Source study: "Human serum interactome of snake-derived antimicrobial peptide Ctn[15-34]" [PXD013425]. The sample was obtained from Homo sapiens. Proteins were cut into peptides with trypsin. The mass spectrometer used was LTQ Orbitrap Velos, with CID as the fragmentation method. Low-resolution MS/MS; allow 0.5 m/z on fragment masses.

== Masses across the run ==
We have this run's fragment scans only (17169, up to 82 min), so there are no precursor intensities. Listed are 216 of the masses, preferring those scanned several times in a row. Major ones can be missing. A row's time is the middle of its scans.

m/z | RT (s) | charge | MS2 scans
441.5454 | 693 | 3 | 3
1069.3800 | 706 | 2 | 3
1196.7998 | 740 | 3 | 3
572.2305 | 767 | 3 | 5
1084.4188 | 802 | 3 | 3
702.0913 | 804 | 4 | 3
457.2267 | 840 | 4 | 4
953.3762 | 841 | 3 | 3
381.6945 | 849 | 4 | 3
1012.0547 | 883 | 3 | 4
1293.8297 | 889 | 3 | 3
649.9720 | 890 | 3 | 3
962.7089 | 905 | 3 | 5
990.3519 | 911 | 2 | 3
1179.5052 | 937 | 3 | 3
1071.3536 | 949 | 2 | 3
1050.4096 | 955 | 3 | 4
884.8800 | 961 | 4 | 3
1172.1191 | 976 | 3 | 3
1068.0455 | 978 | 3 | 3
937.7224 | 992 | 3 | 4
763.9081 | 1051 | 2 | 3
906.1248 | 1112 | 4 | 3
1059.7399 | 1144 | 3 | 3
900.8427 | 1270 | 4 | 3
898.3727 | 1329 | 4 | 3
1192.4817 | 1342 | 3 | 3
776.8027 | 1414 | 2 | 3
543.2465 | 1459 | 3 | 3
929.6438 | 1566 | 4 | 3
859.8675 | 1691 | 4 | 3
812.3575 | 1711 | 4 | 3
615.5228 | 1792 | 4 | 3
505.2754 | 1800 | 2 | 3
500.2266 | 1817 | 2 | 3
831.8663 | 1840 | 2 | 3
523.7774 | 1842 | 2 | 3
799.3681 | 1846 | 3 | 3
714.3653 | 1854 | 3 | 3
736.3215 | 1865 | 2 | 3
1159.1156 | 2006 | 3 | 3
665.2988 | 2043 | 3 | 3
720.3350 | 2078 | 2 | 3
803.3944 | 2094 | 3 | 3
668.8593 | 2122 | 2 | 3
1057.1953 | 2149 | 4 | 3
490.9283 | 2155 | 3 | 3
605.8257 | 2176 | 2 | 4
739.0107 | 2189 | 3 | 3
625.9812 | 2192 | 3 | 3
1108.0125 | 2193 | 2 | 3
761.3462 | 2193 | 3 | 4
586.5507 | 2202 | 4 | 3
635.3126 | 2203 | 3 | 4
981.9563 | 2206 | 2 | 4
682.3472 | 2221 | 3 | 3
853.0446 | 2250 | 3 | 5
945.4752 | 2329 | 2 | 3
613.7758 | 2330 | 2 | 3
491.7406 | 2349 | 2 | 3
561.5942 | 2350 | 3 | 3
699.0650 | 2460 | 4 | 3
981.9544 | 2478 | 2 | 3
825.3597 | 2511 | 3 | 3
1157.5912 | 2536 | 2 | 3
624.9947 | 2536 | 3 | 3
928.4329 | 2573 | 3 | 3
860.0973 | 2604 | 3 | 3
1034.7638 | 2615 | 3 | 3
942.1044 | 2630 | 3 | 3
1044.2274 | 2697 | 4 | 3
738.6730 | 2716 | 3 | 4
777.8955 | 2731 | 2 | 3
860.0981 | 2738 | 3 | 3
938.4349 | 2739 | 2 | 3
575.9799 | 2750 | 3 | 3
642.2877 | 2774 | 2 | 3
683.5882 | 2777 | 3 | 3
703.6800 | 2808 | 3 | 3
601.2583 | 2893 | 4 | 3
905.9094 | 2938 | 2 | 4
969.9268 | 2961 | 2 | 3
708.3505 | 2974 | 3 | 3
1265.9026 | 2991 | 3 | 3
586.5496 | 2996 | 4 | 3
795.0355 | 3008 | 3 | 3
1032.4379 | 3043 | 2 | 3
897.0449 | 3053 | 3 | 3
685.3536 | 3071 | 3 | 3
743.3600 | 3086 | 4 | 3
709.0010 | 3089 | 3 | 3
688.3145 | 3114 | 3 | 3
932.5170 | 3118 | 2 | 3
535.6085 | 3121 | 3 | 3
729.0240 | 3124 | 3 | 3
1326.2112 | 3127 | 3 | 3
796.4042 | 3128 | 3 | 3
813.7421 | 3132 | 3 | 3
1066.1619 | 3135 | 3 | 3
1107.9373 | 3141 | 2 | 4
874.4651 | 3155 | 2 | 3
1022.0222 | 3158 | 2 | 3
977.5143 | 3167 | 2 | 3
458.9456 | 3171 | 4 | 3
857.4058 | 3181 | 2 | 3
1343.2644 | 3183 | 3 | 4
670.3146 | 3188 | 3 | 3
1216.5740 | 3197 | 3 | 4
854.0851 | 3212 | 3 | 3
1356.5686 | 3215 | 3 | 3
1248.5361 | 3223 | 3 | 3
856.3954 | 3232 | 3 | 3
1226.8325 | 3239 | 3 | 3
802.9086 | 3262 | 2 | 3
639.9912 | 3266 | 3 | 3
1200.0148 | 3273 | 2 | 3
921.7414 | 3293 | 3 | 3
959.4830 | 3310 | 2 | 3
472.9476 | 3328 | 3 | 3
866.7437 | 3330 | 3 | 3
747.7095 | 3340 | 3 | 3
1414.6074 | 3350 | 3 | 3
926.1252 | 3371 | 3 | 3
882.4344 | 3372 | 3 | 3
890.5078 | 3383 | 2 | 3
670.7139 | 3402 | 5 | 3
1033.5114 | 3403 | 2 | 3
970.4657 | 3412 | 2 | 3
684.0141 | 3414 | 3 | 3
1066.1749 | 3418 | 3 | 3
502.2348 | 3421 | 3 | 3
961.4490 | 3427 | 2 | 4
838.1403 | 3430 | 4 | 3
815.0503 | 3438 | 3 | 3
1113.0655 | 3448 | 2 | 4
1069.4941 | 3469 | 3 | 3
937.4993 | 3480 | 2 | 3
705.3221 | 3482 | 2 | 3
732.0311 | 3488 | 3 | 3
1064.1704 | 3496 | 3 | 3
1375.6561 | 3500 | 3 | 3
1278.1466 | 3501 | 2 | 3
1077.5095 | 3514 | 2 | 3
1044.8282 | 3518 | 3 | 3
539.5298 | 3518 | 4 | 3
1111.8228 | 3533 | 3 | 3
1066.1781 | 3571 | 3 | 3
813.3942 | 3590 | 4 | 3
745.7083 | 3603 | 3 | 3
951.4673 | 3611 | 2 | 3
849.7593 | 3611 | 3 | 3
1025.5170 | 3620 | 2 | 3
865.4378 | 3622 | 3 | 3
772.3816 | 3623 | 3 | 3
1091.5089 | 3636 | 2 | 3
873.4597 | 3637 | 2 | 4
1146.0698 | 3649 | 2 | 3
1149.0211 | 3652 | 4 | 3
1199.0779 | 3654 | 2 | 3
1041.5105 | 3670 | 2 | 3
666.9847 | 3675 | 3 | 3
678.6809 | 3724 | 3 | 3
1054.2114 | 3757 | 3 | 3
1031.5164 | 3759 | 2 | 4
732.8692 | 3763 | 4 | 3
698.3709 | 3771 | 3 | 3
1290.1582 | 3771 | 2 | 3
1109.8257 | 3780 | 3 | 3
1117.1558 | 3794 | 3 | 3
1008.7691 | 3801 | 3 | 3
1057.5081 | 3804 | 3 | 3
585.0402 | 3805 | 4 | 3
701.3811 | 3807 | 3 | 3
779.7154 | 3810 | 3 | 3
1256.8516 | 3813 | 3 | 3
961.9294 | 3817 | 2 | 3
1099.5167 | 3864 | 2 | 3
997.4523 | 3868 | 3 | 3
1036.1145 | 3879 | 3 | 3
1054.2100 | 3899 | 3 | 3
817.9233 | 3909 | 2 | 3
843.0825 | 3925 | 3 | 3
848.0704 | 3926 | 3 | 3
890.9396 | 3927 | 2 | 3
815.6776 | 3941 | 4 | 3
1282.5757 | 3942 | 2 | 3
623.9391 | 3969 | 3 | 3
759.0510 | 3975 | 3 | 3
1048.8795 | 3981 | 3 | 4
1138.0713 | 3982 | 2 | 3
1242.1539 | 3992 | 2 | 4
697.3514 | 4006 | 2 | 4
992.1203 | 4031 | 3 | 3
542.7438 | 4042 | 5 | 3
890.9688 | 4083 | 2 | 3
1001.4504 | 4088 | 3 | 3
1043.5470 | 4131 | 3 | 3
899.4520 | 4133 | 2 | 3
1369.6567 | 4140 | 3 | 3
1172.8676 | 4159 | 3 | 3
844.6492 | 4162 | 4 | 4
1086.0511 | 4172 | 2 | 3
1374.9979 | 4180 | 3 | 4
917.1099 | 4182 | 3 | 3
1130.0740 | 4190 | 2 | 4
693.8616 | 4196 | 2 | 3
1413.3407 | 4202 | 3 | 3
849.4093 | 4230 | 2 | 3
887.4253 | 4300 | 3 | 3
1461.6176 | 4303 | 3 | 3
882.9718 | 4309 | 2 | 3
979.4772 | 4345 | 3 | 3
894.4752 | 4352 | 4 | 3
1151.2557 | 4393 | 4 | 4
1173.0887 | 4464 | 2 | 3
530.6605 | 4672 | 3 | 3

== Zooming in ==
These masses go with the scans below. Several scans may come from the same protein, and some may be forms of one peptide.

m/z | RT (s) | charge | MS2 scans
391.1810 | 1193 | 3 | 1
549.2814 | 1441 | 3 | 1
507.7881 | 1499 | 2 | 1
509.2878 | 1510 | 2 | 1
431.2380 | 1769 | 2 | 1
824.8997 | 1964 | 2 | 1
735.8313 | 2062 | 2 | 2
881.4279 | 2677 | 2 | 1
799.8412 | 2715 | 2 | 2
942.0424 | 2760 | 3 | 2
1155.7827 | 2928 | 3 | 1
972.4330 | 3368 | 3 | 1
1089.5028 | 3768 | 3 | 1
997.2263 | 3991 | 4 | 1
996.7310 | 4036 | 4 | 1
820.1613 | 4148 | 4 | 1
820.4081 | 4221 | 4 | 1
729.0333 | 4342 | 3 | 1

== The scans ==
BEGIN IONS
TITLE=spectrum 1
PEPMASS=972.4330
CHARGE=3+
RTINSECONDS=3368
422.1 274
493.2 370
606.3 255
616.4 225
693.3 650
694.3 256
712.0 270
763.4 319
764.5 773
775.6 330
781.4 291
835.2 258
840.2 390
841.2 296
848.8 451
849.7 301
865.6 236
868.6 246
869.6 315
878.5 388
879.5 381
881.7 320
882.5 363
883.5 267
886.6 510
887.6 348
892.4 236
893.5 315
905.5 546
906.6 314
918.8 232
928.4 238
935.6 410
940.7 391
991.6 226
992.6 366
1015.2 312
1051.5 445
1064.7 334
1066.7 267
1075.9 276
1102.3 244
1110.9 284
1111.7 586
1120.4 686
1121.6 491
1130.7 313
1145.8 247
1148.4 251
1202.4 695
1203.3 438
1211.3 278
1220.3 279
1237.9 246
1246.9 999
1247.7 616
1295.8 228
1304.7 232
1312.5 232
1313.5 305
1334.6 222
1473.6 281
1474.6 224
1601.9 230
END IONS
Rank 1: AAFGQGSGPIMLDEVQ(deam)C(cam)TGTEASLADC(cam)K at M+1 (very likely, 85%)
Marked peaks:
- y3, 422.1
- y4, 493.2
- y5, 606.3
- y6, 693.3
- y6 M+1, 694.3
- y7, 764.5
- y15++, 835.2
- b10, 886.6
- b10 M+1, 887.6
- y8, 893.5
- y18++, 1015.2
- y10, 1051.5
- b21++, 1075.9
- b22++, 1111.7
- y20++, 1120.4
- b12, 1130.7
- y21++, 1148.4
- b25++, 1246.9
- b26-H2O++, 1295.8
- y12, 1312.5
- y25++, 1313.5
- b15, 1473.6
- b15 M+1, 1474.6

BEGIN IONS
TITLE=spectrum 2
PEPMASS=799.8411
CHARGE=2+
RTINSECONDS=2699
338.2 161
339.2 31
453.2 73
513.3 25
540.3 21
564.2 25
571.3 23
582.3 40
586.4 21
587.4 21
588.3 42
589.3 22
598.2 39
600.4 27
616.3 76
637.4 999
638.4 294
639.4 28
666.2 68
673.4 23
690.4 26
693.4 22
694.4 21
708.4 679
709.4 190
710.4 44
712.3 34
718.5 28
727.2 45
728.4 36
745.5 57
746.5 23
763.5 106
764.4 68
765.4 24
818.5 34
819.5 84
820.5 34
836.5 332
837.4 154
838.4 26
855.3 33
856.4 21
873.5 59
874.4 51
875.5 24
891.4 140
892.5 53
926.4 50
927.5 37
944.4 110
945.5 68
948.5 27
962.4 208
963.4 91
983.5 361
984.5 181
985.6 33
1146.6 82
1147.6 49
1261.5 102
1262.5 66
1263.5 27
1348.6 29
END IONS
Rank 1: YSSDYFQAPSDYR (near certain, 99%)
Marked peaks:
- b3 or y2, 338.2
- y4, 540.3
- a5, 588.3
- b5-H2O, 598.2
- b5, 616.3
- y5, 637.4
- y5 M+1, 638.4
- y6-H2O, 690.4
- y6, 708.4
- y6 M+1, 709.4
- b6, 763.5
- b6 M+1, 764.4
- y7-H2O, 818.5
- y7-NH3, 819.5
- y7-NH3 M+1, 820.5
- y7, 836.5
- y7 M+1, 837.4
- b7-H2O, 873.5
- b7, 891.4
- b7 M+1, 892.5
- b8-H2O, 944.4
- b8, 962.4
- b8 M+1, 963.4
- y8, 983.5
- y8 M+1, 984.5
- y9, 1146.6
- y9 M+1, 1147.6
- b11 or y10, 1261.5
- y11, 1348.6

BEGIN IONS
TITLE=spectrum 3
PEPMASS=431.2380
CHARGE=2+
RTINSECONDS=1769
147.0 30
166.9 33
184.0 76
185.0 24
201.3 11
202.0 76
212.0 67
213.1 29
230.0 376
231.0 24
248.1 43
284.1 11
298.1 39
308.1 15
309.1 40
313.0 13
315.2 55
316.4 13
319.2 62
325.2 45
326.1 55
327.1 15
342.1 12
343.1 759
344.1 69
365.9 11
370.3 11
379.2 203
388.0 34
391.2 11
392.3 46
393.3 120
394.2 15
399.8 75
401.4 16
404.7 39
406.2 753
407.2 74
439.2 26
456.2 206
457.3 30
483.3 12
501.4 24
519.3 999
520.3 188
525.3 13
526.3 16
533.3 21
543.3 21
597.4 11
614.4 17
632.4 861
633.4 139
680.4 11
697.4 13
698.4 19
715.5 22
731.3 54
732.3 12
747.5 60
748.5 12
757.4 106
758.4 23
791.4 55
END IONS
Rank 1: NDLISATK (near certain, 99%)
Marked peaks:
- y1, 147.0
- a2, 202.0
- b2-H2O, 212.0
- b2, 230.0
- y2, 248.1
- a3, 315.2
- y3, 319.2
- b3-H2O, 325.2
- b3-NH3, 326.1
- b3, 343.1
- y4, 406.2
- y4 M+1, 407.2
- b4-NH3, 439.2
- b4, 456.2
- b4 M+1, 457.3
- y5-H2O, 501.4
- y5, 519.3
- y5 M+1, 520.3
- b5, 543.3
- y6, 632.4
- y6 M+1, 633.4
- b7, 715.5
- y7, 747.5
- y7 M+1, 748.5

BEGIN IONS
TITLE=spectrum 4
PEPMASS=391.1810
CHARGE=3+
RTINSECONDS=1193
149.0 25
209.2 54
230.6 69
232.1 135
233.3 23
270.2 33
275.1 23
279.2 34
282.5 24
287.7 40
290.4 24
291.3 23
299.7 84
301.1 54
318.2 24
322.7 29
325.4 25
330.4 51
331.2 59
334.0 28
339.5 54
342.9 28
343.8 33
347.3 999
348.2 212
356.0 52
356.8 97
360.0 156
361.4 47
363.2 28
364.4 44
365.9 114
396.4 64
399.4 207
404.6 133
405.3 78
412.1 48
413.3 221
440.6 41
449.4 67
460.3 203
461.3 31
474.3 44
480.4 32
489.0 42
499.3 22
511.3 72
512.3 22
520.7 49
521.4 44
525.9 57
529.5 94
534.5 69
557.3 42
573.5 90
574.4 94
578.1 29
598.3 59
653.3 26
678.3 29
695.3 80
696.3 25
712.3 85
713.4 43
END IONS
Rank 1: NC(cam)HVSNLN(deam)GR (near certain, 98%)
Marked peaks:
- y2, 232.1
- b2, 275.1
- y5++, 287.7
- b5++, 299.7
- y6++, 331.2
- y3, 347.3
- b6++, 356.8
- b3, 412.1
- b7++, 413.3
- y4, 460.3
- y4 M+1, 461.3
- b9++, 499.3
- b4, 511.3
- b4 M+1, 512.3
- y9++, 529.5
- y5, 574.4
- b5, 598.3
- b6-NH3, 695.3
- b6-NH3 M+1, 696.3
- b6, 712.3
- b6 M+1, 713.4

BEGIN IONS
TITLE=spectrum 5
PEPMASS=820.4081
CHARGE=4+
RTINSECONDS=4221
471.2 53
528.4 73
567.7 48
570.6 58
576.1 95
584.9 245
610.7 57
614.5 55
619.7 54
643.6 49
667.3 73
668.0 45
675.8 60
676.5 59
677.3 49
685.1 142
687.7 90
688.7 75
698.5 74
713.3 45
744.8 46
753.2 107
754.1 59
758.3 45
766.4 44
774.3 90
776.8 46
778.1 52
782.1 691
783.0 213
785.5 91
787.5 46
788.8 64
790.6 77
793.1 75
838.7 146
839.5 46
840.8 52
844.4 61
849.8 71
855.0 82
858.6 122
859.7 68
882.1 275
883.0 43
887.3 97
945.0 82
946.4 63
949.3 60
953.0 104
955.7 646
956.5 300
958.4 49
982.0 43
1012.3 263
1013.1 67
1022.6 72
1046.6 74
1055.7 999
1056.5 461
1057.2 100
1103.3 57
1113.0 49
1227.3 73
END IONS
Rank 1: NVKENIQDN(deam)ISLFSLGMGFDVDYDFLKR (likely, 70%); or NVKEN(deam)IQDNISLFSLGMGFDVDYDFLKR (long shot, 10%); or NVKENIQ(deam)DNISLFSLGMGFDVDYDFLKR (long shot, 5%); or N(deam)VKENIQDNISLFSLGMGFDVDYDFLKR (long shot, 5%)
Marked peaks under the best match:
- b6, 698.5
- y13++, 782.1
- y14++, 838.7
- y15++, 882.1
- b16++, 887.3
- b17++, 953.0
- y16++, 955.7
- y17++, 1012.3
- y8 or y18++, 1055.7
- y21++, 1227.3

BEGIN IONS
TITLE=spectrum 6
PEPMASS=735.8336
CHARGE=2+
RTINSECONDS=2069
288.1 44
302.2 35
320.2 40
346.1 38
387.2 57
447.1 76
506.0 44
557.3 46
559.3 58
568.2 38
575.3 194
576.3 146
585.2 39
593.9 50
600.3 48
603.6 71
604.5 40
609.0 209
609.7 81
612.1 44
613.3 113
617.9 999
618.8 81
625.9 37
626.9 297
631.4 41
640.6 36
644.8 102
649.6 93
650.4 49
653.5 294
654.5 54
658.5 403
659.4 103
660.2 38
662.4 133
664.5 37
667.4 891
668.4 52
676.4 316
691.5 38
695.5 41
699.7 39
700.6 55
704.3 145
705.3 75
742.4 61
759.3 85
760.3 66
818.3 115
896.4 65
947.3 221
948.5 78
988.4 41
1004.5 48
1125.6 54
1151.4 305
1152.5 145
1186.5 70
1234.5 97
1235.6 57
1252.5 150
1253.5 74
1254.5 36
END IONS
Rank 1: SEETKENEGFTVT (near certain, 99%)
Marked peaks:
- y3, 320.2
- b3, 346.1
- b4, 447.1
- b5-H2O, 557.3
- b5, 575.3
- b11-H2O++, 617.9
- b11++, 626.9
- b12-H2O++, 667.4
- b12++, 676.4
- b6, 704.3
- b6 M+1, 705.3
- b7, 818.3
- y8, 896.4
- b8, 947.3
- b8 M+1, 948.5
- b9, 1004.5
- y10, 1125.6
- b10, 1151.4
- b10 M+1, 1152.5
- b11-H2O, 1234.5
- b11, 1252.5
- b11 M+1, 1253.5

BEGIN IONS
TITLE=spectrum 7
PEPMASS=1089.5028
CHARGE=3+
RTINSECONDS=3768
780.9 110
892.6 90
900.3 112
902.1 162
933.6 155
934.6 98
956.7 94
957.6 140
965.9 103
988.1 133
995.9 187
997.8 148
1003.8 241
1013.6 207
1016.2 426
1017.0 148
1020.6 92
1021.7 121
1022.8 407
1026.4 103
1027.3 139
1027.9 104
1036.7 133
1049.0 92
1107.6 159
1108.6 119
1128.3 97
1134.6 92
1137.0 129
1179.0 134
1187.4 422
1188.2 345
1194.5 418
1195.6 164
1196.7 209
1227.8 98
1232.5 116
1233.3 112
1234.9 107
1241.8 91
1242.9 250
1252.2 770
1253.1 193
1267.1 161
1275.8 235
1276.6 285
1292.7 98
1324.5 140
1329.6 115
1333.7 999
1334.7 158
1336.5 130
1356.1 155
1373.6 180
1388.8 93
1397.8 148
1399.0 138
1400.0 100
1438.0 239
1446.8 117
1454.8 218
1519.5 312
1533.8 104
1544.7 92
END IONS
Rank 1: DIEN(deam)QYETQITQIEHEVSSSGQEVQ(deam)SSAK (toss-up, 40%); or DIENQYETQITQIEHEVSSSGQEVQ(deam)SSAK at M+1 (long shot, 20%); or DIEN(deam)QYETQITQIEHEVSSSGQ(deam)EVQSSAK (long shot, 15%); or DIENQ(deam)YETQITQIEHEVSSSGQEVQ(deam)SSAK (long shot, 5%)
Marked peaks under the best match:
- y15++, 780.9
- y17++, 902.1
- y18++, 965.9
- y19++, 1016.2
- b17++, 1036.7
- y21++, 1137.0
- y22++, 1187.4
- y23++, 1252.2
- y13-H2O, 1276.6
- y24++, 1333.7
- b11, 1336.5
- b24++, 1373.6
- y25++, 1397.8
- y27++, 1519.5

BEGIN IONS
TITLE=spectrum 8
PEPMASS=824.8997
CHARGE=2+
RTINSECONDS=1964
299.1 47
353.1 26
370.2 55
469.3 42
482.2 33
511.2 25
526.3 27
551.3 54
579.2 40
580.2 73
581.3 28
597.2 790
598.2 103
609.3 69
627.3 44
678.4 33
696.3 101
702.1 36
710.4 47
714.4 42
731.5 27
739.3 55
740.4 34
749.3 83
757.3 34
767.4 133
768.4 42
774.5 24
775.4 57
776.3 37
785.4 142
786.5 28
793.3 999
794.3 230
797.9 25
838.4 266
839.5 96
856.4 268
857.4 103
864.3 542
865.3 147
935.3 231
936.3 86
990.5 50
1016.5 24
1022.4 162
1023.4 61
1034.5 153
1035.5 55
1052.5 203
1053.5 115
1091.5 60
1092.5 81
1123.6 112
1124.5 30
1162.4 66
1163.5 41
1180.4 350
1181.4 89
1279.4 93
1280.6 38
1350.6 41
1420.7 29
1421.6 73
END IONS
Rank 1: VQAAVGTSAAPVPS(fo)DNH (very likely, 85%)
Marked peaks:
- b3, 299.1
- b4-NH3, 353.1
- b4, 370.2
- b5, 469.3
- b6, 526.3
- y5-H2O, 579.2
- y5-NH3, 580.2
- y5-NH3 M+1, 581.3
- y5, 597.2
- y5 M+1, 598.2
- b7-H2O, 609.3
- b7, 627.3
- y6 or b8-H2O, 696.3
- b8, 714.4
- b9-H2O, 767.4
- b9, 785.4
- b9 M+1, 786.5
- y7, 793.3
- y7 M+1, 794.3
- b10-H2O, 838.4
- b10-H2O M+1, 839.5
- b10, 856.4
- b10 M+1, 857.4
- y8, 864.3
- y8 M+1, 865.3
- y9, 935.3
- y9 M+1, 936.3
- y10, 1022.4
- y10 M+1, 1023.4
- b12-H2O, 1034.5
- b12, 1052.5
- b12 M+1, 1053.5
- y11, 1123.6
- y11 M+1, 1124.5
- y12-H2O, 1162.4
- y12, 1180.4
- y12 M+1, 1181.4
- y13, 1279.4
- y13 M+1, 1280.6
- y14, 1350.6
- y15, 1421.6

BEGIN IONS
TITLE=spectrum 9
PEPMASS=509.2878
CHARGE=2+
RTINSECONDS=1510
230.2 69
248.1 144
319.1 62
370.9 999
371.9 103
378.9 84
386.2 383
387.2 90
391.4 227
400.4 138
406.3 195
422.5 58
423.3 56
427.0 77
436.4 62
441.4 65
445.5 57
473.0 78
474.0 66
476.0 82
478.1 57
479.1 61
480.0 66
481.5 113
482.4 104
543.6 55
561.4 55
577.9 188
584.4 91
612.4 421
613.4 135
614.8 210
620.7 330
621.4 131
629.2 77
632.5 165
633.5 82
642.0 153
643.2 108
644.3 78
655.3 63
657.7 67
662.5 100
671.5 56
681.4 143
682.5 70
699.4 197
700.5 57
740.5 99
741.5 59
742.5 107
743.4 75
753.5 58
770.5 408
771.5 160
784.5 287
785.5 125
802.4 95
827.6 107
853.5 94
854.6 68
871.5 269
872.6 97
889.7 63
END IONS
Relative to scan 3, this peptide measures about 156.10 Da heavier. Shared peaks include scan 3's y2, y3, y4 and y6. Moved by the same mass: scan 3's b2 to 386.2 (b3 here), b4 to 612.4 (b5 here), b5 to 699.4 (b6 here), b7 to 871.5 (b8 here).
Rank 1: RNDLISATK (near certain, 99%)
Marked peaks:
- y2-H2O, 230.2
- y2, 248.1
- y3, 319.1
- b3, 386.2
- b3 M+1, 387.2
- y4, 406.3
- a5, 584.4
- b5, 612.4
- b5 M+1, 613.4
- y6, 632.5
- y6 M+1, 633.5
- a6, 671.5
- b6-H2O, 681.4
- b6, 699.4
- b6 M+1, 700.5
- a7, 742.5
- b7-NH3, 753.5
- b7, 770.5
- b7 M+1, 771.5
- b8-H2O, 853.5
- b8, 871.5
- b8 M+1, 872.6

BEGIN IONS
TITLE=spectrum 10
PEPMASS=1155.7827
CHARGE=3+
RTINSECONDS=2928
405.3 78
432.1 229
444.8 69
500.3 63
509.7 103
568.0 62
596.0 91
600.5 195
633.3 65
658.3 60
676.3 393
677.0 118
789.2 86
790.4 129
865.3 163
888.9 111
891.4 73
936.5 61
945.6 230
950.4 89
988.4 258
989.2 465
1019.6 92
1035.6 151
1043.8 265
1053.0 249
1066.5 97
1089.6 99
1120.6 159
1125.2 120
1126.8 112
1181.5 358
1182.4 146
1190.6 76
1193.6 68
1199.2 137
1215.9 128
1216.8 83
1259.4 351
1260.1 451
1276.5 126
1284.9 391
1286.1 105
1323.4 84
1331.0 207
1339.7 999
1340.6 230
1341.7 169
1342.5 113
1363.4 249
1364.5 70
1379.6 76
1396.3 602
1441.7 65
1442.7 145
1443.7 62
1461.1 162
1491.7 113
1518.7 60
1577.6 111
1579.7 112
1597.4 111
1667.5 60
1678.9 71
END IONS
Rank 1: C(pyrocam)QC(cam)DELC(cam)SYYQSC(cam)C(cam)TDYTAEC(cam)KPQVTR (likely, 70%)
Marked peaks:
- b3, 432.1
- y7++, 444.8
- y5, 600.5
- b5-H2O, 658.3
- b5, 676.3
- y11++, 677.0
- b6, 789.2
- y14++, 865.3
- y16++, 988.4
- y18-H2O++, 1125.2
- b9-H2O, 1181.5
- b9, 1199.2
- y19++ or b19-H2O++, 1215.9
- y20++, 1259.4
- b12, 1577.6

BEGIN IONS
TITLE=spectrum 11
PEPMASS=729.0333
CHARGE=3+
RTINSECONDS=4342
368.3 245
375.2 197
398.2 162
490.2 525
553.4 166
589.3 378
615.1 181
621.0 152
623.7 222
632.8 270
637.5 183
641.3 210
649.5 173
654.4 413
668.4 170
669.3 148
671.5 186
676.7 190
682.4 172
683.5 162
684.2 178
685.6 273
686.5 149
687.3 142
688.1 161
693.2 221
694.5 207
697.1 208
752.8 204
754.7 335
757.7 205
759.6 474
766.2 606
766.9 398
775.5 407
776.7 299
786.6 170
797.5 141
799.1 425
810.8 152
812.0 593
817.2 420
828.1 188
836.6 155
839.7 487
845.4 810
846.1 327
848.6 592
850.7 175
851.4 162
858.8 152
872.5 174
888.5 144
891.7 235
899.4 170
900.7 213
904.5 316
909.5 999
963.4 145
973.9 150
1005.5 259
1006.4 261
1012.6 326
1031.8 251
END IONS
Rank 1: (fo)-ILLQGTPVAQMTEDAVDAER (very likely, 85%)
Marked peaks:
- b3, 368.3
- y3, 375.2
- y4, 490.2
- b5, 553.4
- y5, 589.3
- b12++, 641.3
- b6, 654.4
- y12++, 668.4
- b13-H2O++, 697.1
- y14++, 766.2
- y7, 775.5
- b15++, 799.1
- y15++, 817.2
- y16++, 845.4
- b16++, 848.6
- y8, 904.5
- y17++, 909.5
- y9, 1005.5

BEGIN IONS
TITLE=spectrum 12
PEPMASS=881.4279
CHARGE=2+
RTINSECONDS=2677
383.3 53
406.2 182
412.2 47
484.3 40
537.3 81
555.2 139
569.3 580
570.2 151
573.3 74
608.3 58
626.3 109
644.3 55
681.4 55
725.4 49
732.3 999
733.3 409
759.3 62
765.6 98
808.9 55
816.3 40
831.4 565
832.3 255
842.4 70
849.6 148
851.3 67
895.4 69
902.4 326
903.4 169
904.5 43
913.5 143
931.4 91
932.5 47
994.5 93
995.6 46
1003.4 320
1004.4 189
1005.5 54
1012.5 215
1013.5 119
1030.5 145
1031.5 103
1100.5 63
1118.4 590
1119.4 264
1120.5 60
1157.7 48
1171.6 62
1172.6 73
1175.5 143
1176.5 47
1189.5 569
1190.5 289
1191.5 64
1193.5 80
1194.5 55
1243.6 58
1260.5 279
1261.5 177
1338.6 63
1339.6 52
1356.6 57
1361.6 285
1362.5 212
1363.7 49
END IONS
Rank 1: SSLRAEDTAVYYC(cam)VK (near certain, 99%)
Marked peaks:
- y3, 406.2
- y4, 569.3
- y4 M+1, 570.2
- b6-H2O, 626.3
- b6, 644.3
- y5, 732.3
- y5 M+1, 733.3
- b7, 759.3
- y6, 831.4
- y6 M+1, 832.3
- b8-H2O, 842.4
- y7, 902.4
- y7 M+1, 903.4
- b9-H2O, 913.5
- b9, 931.4
- b9 M+1, 932.5
- y8, 1003.4
- y8 M+1, 1004.4
- b10-H2O, 1012.5
- b10-H2O M+1, 1013.5
- b10, 1030.5
- b10 M+1, 1031.5
- y9-H2O, 1100.5
- y9, 1118.4
- y9 M+1, 1119.4
- b11-H2O, 1175.5
- b11, 1193.5
- b11 M+1, 1194.5
- b12-H2O, 1338.6
- b12, 1356.6

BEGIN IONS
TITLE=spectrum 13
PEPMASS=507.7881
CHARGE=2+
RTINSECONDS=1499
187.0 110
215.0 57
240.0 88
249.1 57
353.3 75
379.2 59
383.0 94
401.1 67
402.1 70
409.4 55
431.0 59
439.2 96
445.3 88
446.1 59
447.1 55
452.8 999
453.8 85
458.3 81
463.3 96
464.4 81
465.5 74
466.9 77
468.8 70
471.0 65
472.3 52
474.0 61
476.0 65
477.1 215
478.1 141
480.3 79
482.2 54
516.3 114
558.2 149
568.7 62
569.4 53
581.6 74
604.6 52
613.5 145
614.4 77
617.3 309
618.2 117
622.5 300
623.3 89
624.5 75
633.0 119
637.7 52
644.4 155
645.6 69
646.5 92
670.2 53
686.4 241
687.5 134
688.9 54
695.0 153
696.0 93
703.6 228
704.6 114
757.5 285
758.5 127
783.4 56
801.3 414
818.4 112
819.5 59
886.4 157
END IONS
Rank 1: KELQAAQAR (very likely, 90%)
Marked peaks:
- b2-H2O, 240.0
- b3-H2O, 353.3
- y7++, 379.2
- y4, 445.3
- b4-NH3, 482.2
- y5, 516.3
- y6, 644.4
- y6 M+1, 645.6
- y7, 757.5
- y7 M+1, 758.5
- y8, 886.4

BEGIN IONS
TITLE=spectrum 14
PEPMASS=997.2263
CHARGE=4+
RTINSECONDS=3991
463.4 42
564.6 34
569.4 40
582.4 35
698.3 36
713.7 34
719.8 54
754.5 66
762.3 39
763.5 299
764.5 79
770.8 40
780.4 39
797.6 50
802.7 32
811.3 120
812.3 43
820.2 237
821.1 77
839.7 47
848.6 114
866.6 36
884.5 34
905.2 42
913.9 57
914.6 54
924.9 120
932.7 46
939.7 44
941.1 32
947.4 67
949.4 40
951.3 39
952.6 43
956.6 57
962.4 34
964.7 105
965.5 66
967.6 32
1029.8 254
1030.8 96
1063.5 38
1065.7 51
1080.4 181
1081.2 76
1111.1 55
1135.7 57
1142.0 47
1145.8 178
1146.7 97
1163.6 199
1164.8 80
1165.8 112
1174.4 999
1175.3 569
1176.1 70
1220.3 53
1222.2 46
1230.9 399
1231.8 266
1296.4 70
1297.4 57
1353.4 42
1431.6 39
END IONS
Rank 1: HLIVTPSGC(cam)GEQN(deam)MIGMTPTVIAVHYLDETEQWEK at M+1 (likely, 65%); or HLIVTPSGC(cam)GEQ(deam)NMIGMTPTVIAVHYLDETEQWEK at M+1 (long shot, 20%)
Marked peaks under the best match:
- b4, 463.4
- b14++, 763.5
- y6 or b15++, 820.2
- b16++, 848.6
- b17++, 913.9
- y7, 949.4
- b18++, 964.7
- b9, 965.5
- y17++, 1029.8
- b20++, 1063.5
- y18++, 1080.4
- y19++, 1145.8
- y20++, 1174.4
- y21++, 1230.9
- y22++, 1296.4

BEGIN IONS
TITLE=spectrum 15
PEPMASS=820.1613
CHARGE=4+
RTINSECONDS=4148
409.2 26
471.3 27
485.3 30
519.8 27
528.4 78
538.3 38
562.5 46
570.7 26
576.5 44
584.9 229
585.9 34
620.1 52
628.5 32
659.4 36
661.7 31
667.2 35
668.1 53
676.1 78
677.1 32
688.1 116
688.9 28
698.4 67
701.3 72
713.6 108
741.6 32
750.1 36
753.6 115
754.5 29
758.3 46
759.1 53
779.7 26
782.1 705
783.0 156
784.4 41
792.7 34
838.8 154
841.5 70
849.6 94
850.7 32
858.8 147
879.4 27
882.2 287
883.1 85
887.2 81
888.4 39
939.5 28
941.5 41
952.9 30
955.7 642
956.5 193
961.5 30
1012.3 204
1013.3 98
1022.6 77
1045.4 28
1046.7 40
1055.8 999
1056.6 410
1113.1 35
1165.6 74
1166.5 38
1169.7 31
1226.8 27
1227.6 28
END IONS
Rank 1: NVKENIQDNISLFSLGMGFDVDYDFLKR (near certain, 99%)
Marked peaks:
- b10++, 584.9
- y11++, 688.1
- b6, 698.4
- y12++, 753.6
- y13++, 782.1
- y14++, 838.8
- y6, 841.5
- b15-H2O++, 849.6
- b15++, 858.8
- y15++, 882.2
- b16++, 887.2
- b8, 941.5
- y16++, 955.7
- y17++, 1012.3
- y18++ or y8, 1055.8
- y21++, 1226.8

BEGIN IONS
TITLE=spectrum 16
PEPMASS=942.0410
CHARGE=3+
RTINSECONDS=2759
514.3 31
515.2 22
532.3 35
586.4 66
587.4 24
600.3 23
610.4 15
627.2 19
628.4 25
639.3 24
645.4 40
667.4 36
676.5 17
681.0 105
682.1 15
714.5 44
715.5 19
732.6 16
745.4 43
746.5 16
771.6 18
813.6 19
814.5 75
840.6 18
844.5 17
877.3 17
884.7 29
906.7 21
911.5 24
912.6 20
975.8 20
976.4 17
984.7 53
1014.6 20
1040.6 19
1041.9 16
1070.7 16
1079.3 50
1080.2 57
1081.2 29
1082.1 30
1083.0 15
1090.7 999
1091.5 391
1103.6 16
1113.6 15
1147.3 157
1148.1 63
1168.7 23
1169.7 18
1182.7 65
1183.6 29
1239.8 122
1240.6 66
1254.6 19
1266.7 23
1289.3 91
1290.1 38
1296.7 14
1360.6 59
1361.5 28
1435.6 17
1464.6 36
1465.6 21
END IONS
Rank 1: no peptide assigned

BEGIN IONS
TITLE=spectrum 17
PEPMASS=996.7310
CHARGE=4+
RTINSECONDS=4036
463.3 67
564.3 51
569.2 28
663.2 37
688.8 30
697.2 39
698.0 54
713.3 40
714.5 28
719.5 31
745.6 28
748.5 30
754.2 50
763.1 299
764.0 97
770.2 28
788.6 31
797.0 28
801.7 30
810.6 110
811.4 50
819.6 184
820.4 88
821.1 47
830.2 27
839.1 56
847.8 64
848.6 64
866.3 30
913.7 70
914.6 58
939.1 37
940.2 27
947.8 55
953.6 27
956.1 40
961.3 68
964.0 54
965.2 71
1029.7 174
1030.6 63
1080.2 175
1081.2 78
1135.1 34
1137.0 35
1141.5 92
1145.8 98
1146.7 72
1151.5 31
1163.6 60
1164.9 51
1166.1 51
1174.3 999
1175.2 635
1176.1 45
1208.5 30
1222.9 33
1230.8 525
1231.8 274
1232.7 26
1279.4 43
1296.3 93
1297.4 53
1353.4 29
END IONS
Rank 1: HLIVTPSGC(cam)GEQNMIGMTPTVIAVHYLDETEQWEK (very likely, 90%)
Marked peaks:
- b4, 463.3
- b5, 564.3
- y5, 719.5
- b7, 748.5
- b14++, 763.1
- b15-H2O++, 810.6
- b15++, 819.6
- b18++, 964.0
- y17++, 1029.7
- y18++, 1080.2
- y19++, 1145.8
- b11, 1151.5
- y20++, 1174.3
- y21++, 1230.8
- y22++, 1296.3

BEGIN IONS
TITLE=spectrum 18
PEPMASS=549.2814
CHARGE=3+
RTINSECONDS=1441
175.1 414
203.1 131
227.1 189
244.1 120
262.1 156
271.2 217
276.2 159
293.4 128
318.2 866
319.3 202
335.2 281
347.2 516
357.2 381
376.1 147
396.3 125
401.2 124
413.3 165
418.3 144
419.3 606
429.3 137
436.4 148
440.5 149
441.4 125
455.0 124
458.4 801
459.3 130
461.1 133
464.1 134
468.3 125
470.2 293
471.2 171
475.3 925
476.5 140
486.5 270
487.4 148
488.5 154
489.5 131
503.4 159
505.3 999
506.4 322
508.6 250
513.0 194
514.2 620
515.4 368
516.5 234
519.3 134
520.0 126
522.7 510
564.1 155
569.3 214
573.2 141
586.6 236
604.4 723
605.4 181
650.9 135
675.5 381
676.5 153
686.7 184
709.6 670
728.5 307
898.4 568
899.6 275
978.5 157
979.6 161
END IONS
Rank 1: QGKINQMATAPDSQR at M+1 (toss-up, 40%); or EQMSESILSFHIPK (long shot, 5%)
Marked peaks under the best match:
- y1, 175.1
- b5++, 271.2
- b6++, 335.2
- b8++, 436.4
- y4, 505.3
- y4 M+1, 506.4
- b10++, 522.7

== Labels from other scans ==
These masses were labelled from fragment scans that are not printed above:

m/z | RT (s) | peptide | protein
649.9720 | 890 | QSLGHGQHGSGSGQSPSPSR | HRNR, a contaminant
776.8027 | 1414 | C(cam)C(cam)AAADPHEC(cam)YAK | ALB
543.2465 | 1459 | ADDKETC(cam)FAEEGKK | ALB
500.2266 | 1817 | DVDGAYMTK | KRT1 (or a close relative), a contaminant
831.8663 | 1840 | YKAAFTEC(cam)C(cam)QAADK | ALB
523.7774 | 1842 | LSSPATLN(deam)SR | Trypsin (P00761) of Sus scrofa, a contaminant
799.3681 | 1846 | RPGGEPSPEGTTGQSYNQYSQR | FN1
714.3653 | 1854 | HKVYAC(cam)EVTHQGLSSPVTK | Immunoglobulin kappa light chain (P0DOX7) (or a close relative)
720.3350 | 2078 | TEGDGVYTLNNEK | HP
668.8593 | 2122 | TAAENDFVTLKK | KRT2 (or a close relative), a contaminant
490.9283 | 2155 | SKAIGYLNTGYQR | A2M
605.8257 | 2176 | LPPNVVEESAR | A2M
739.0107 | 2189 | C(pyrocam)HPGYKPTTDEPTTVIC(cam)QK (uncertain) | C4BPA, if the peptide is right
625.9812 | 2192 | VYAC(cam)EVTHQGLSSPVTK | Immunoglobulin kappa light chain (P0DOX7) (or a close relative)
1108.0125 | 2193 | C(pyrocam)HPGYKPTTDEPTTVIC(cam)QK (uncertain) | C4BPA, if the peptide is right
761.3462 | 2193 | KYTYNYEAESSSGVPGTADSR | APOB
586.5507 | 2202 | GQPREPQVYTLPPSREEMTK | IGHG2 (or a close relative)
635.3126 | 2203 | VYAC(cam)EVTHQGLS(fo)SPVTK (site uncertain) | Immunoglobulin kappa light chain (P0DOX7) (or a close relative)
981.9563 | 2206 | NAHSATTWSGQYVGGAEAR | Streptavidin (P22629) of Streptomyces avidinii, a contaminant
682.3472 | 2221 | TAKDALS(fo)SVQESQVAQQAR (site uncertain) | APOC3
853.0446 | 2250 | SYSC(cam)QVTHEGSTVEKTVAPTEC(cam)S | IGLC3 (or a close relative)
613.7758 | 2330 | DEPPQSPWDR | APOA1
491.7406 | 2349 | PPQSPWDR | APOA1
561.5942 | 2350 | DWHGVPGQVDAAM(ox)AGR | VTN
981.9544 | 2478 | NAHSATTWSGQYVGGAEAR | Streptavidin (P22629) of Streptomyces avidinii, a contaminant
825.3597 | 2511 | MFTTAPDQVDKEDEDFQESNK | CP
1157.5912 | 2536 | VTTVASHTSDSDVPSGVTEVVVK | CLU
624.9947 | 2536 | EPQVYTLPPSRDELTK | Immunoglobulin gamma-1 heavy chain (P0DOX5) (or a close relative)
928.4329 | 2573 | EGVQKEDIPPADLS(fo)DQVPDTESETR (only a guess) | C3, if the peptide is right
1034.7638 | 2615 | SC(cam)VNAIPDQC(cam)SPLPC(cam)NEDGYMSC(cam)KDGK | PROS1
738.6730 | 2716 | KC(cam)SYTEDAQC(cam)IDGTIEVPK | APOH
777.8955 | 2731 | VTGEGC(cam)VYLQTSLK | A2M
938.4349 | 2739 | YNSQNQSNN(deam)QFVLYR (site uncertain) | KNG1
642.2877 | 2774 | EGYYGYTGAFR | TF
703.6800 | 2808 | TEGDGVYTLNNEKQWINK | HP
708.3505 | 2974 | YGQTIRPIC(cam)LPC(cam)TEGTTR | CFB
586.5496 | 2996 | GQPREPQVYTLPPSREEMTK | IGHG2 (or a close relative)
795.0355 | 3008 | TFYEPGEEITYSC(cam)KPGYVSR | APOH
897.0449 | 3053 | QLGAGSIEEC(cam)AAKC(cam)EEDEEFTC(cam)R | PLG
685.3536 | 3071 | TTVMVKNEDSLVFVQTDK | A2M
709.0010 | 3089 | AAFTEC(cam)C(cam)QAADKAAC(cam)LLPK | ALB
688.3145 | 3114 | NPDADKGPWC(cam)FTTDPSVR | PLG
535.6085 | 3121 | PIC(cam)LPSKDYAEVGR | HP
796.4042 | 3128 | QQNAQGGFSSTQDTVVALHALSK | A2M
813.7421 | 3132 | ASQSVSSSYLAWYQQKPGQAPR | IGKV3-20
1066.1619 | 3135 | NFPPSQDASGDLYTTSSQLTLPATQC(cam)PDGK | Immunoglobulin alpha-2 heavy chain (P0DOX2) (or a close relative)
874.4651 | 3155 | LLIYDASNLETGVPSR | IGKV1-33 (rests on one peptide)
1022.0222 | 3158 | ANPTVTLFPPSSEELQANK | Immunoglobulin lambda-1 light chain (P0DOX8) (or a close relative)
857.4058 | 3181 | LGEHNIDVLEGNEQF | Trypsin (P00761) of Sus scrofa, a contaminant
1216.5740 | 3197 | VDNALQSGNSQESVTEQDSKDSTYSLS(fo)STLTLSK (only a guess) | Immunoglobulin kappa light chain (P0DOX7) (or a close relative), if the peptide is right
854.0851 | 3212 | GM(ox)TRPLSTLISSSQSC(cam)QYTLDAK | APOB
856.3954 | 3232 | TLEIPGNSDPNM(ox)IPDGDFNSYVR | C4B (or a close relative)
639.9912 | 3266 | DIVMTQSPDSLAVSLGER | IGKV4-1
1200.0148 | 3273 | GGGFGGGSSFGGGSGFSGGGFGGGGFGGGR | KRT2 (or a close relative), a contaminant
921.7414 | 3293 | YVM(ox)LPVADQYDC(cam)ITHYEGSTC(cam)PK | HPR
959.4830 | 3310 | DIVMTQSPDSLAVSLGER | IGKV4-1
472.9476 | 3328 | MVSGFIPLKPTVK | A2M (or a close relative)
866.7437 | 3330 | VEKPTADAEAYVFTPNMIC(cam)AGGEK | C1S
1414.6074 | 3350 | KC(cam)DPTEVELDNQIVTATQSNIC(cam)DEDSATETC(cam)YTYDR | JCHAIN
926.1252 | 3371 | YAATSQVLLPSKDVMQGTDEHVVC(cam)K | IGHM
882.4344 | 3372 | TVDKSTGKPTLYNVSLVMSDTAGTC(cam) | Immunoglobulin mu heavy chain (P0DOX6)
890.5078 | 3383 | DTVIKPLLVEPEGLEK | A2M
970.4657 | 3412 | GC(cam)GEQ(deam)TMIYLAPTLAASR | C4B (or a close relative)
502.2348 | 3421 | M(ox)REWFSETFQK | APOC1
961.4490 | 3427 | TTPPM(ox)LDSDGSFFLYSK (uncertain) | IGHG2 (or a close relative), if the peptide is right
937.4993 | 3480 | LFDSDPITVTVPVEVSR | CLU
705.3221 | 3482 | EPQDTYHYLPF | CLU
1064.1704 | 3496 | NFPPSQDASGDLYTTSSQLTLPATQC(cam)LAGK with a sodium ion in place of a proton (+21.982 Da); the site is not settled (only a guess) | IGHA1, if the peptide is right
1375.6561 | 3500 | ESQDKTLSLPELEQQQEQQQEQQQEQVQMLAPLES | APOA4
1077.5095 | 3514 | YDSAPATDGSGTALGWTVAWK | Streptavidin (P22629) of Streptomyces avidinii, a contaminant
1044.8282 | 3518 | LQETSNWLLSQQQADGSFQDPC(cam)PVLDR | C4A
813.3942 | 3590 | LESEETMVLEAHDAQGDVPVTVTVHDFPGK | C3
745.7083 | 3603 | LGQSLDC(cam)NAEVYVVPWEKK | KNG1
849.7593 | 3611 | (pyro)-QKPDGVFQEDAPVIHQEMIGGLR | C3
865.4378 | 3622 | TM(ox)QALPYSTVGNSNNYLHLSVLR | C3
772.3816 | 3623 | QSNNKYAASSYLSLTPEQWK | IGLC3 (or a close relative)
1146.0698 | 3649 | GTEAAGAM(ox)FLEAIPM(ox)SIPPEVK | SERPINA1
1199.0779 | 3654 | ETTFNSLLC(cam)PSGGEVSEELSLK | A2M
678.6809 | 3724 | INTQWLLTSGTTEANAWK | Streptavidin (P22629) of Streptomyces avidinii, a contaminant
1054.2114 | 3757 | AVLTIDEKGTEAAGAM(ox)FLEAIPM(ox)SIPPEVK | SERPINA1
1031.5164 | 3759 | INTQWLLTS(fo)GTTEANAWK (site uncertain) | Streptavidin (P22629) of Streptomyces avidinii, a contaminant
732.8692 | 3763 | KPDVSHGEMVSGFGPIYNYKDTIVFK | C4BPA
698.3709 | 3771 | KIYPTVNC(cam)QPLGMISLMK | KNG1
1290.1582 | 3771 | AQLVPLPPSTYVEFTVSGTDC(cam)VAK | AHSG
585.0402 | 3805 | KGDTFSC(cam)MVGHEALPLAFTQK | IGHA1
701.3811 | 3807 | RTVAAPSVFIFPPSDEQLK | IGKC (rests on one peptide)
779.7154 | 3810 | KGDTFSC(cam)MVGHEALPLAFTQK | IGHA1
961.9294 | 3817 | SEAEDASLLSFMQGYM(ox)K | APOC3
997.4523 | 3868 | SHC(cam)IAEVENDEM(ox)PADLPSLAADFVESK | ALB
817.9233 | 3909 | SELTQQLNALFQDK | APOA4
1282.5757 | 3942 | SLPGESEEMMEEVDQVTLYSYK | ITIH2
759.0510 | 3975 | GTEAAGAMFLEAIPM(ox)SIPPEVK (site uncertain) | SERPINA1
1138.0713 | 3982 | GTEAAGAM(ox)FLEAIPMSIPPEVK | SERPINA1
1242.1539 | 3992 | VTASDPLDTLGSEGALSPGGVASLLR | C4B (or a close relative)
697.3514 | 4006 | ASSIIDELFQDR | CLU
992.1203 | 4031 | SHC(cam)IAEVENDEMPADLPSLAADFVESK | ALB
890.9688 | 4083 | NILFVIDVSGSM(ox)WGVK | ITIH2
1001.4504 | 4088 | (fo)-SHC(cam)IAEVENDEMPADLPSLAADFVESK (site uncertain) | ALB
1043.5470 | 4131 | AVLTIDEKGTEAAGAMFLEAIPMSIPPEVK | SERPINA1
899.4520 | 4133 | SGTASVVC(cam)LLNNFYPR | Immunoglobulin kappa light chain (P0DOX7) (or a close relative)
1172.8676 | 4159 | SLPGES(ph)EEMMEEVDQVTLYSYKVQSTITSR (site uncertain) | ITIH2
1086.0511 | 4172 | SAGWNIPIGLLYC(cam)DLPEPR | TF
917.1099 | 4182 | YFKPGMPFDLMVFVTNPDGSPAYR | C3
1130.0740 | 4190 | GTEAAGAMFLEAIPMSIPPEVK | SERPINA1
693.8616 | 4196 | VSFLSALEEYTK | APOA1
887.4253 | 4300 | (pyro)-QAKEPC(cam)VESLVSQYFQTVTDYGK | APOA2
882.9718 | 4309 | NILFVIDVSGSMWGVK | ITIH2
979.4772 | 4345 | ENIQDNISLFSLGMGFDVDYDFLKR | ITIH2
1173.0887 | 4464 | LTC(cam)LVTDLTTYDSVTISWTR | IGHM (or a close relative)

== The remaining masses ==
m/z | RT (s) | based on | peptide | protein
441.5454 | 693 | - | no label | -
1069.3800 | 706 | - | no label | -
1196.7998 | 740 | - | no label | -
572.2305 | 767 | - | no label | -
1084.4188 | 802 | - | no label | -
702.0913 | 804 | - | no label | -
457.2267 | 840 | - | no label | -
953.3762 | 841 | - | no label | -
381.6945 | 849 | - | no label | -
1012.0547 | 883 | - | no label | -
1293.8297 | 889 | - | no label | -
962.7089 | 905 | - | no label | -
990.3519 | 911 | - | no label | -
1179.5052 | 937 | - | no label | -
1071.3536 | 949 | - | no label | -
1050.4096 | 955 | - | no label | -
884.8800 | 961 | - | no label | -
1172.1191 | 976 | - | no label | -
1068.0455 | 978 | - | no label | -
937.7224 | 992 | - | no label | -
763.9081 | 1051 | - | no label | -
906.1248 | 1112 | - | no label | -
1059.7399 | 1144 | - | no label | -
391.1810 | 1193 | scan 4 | NC(cam)HVSNLN(deam)GR | FCN2
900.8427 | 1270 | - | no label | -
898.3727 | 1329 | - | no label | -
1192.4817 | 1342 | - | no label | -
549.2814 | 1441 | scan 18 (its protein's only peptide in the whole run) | QGKINQMATAPDSQR at M+1 (only a guess) | SMC3, if the peptide is right (rests on one peptide)
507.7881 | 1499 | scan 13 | KELQAAQAR | APOE
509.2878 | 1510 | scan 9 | RNDLISATK | ITIH2
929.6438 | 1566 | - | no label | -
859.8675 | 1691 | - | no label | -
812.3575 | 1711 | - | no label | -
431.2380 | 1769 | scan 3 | NDLISATK | ITIH2 (or a close relative)
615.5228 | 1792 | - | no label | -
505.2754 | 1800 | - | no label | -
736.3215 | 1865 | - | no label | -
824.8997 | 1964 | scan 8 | VQAAVGTSAAPVPS(fo)DNH | APOE
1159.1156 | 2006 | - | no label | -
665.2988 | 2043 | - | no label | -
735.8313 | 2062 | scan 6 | SEETKENEGFTVT | C3
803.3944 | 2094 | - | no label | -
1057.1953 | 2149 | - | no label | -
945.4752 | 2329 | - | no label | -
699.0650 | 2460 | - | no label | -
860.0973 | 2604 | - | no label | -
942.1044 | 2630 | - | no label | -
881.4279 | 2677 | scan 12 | SSLRAEDTAVYYC(cam)VK | IGHV3-64D
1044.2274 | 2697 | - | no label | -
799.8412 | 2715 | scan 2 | YSSDYFQAPSDYR | LGALS3BP
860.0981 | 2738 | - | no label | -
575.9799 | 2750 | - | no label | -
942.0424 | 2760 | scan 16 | no label | -
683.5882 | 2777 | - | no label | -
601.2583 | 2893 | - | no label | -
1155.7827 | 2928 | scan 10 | C(pyrocam)QC(cam)DELC(cam)SYYQSC(cam)C(cam)TDYTAEC(cam)KPQVTR (uncertain) | VTN, if the peptide is right
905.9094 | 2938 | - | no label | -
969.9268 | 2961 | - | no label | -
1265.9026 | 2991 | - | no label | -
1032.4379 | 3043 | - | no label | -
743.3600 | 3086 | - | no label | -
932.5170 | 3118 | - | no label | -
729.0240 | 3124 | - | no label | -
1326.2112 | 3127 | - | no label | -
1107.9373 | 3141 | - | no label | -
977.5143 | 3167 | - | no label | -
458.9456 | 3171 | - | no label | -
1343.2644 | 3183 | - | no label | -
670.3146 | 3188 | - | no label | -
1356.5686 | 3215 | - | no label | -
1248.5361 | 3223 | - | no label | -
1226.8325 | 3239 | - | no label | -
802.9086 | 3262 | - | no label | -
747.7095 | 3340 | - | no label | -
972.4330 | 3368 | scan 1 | AAFGQGSGPIMLDEVQ(deam)C(cam)TGTEASLADC(cam)K at M+1 | LGALS3BP
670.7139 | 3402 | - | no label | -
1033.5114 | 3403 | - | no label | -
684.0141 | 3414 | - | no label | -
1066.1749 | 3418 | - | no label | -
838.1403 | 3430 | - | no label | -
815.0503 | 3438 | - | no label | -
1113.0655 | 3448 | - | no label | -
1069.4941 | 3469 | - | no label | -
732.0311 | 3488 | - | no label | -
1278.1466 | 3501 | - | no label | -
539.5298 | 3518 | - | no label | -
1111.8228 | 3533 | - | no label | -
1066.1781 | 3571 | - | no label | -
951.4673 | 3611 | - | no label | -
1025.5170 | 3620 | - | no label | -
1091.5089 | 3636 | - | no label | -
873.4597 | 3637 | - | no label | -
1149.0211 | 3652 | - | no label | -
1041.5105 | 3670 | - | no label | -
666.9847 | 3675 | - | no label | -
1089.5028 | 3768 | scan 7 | DIEN(deam)QYETQITQIEHEVSSSGQEVQ(deam)SSAK (modification uncertain) | KRT9 (or a close relative), a contaminant
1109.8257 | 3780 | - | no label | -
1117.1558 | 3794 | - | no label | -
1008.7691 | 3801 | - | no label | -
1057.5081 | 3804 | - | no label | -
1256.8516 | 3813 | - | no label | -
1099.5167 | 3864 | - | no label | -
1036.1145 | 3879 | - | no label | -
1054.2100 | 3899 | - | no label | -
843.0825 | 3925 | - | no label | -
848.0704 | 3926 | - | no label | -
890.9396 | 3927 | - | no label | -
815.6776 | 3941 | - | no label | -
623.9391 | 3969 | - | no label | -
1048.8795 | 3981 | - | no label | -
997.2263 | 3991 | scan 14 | HLIVTPSGC(cam)GEQN(deam)MIGMTPTVIAVHYLDETEQWEK at M+1 (uncertain) | C3
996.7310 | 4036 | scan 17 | HLIVTPSGC(cam)GEQNMIGMTPTVIAVHYLDETEQWEK | C3
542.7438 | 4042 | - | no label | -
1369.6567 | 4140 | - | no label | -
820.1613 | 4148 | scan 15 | NVKENIQDNISLFSLGMGFDVDYDFLKR | ITIH2
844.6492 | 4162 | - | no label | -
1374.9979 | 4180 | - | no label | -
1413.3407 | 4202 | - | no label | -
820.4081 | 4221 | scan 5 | NVKENIQDN(deam)ISLFSLGMGFDVDYDFLKR (site uncertain) | ITIH2
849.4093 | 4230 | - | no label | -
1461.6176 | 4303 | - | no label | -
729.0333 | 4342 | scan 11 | (fo)-ILLQGTPVAQMTEDAVDAER | C3
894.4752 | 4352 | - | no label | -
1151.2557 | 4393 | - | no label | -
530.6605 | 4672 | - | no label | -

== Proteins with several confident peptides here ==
- Scans 1 and 2: 2 peptides of Galectin-3-binding protein (LGALS3BP, Q08380). These scans cover residues 77-104 and 442-454 of its 585 residues.
- Scans 3, 5, 9 and 15: 3 peptides of Inter-alpha-trypsin inhibitor heavy chain H2 (ITIH2, P19823). These scans cover residues 359-367 and 437-464 of its 946 residues. 1 of the peptides could also come from a close relative.
- Scans 6, 11, 14 and 17: 3 peptides of Complement C3 (C3, P01024). These scans cover residues 980-999, 1002-1036 and 1321-1333 of its 1663 residues.
- Scans 8 and 13: 2 peptides of Apolipoprotein E (APOE, P02649). These scans cover residues 113-121 and 301-317 of its 317 residues.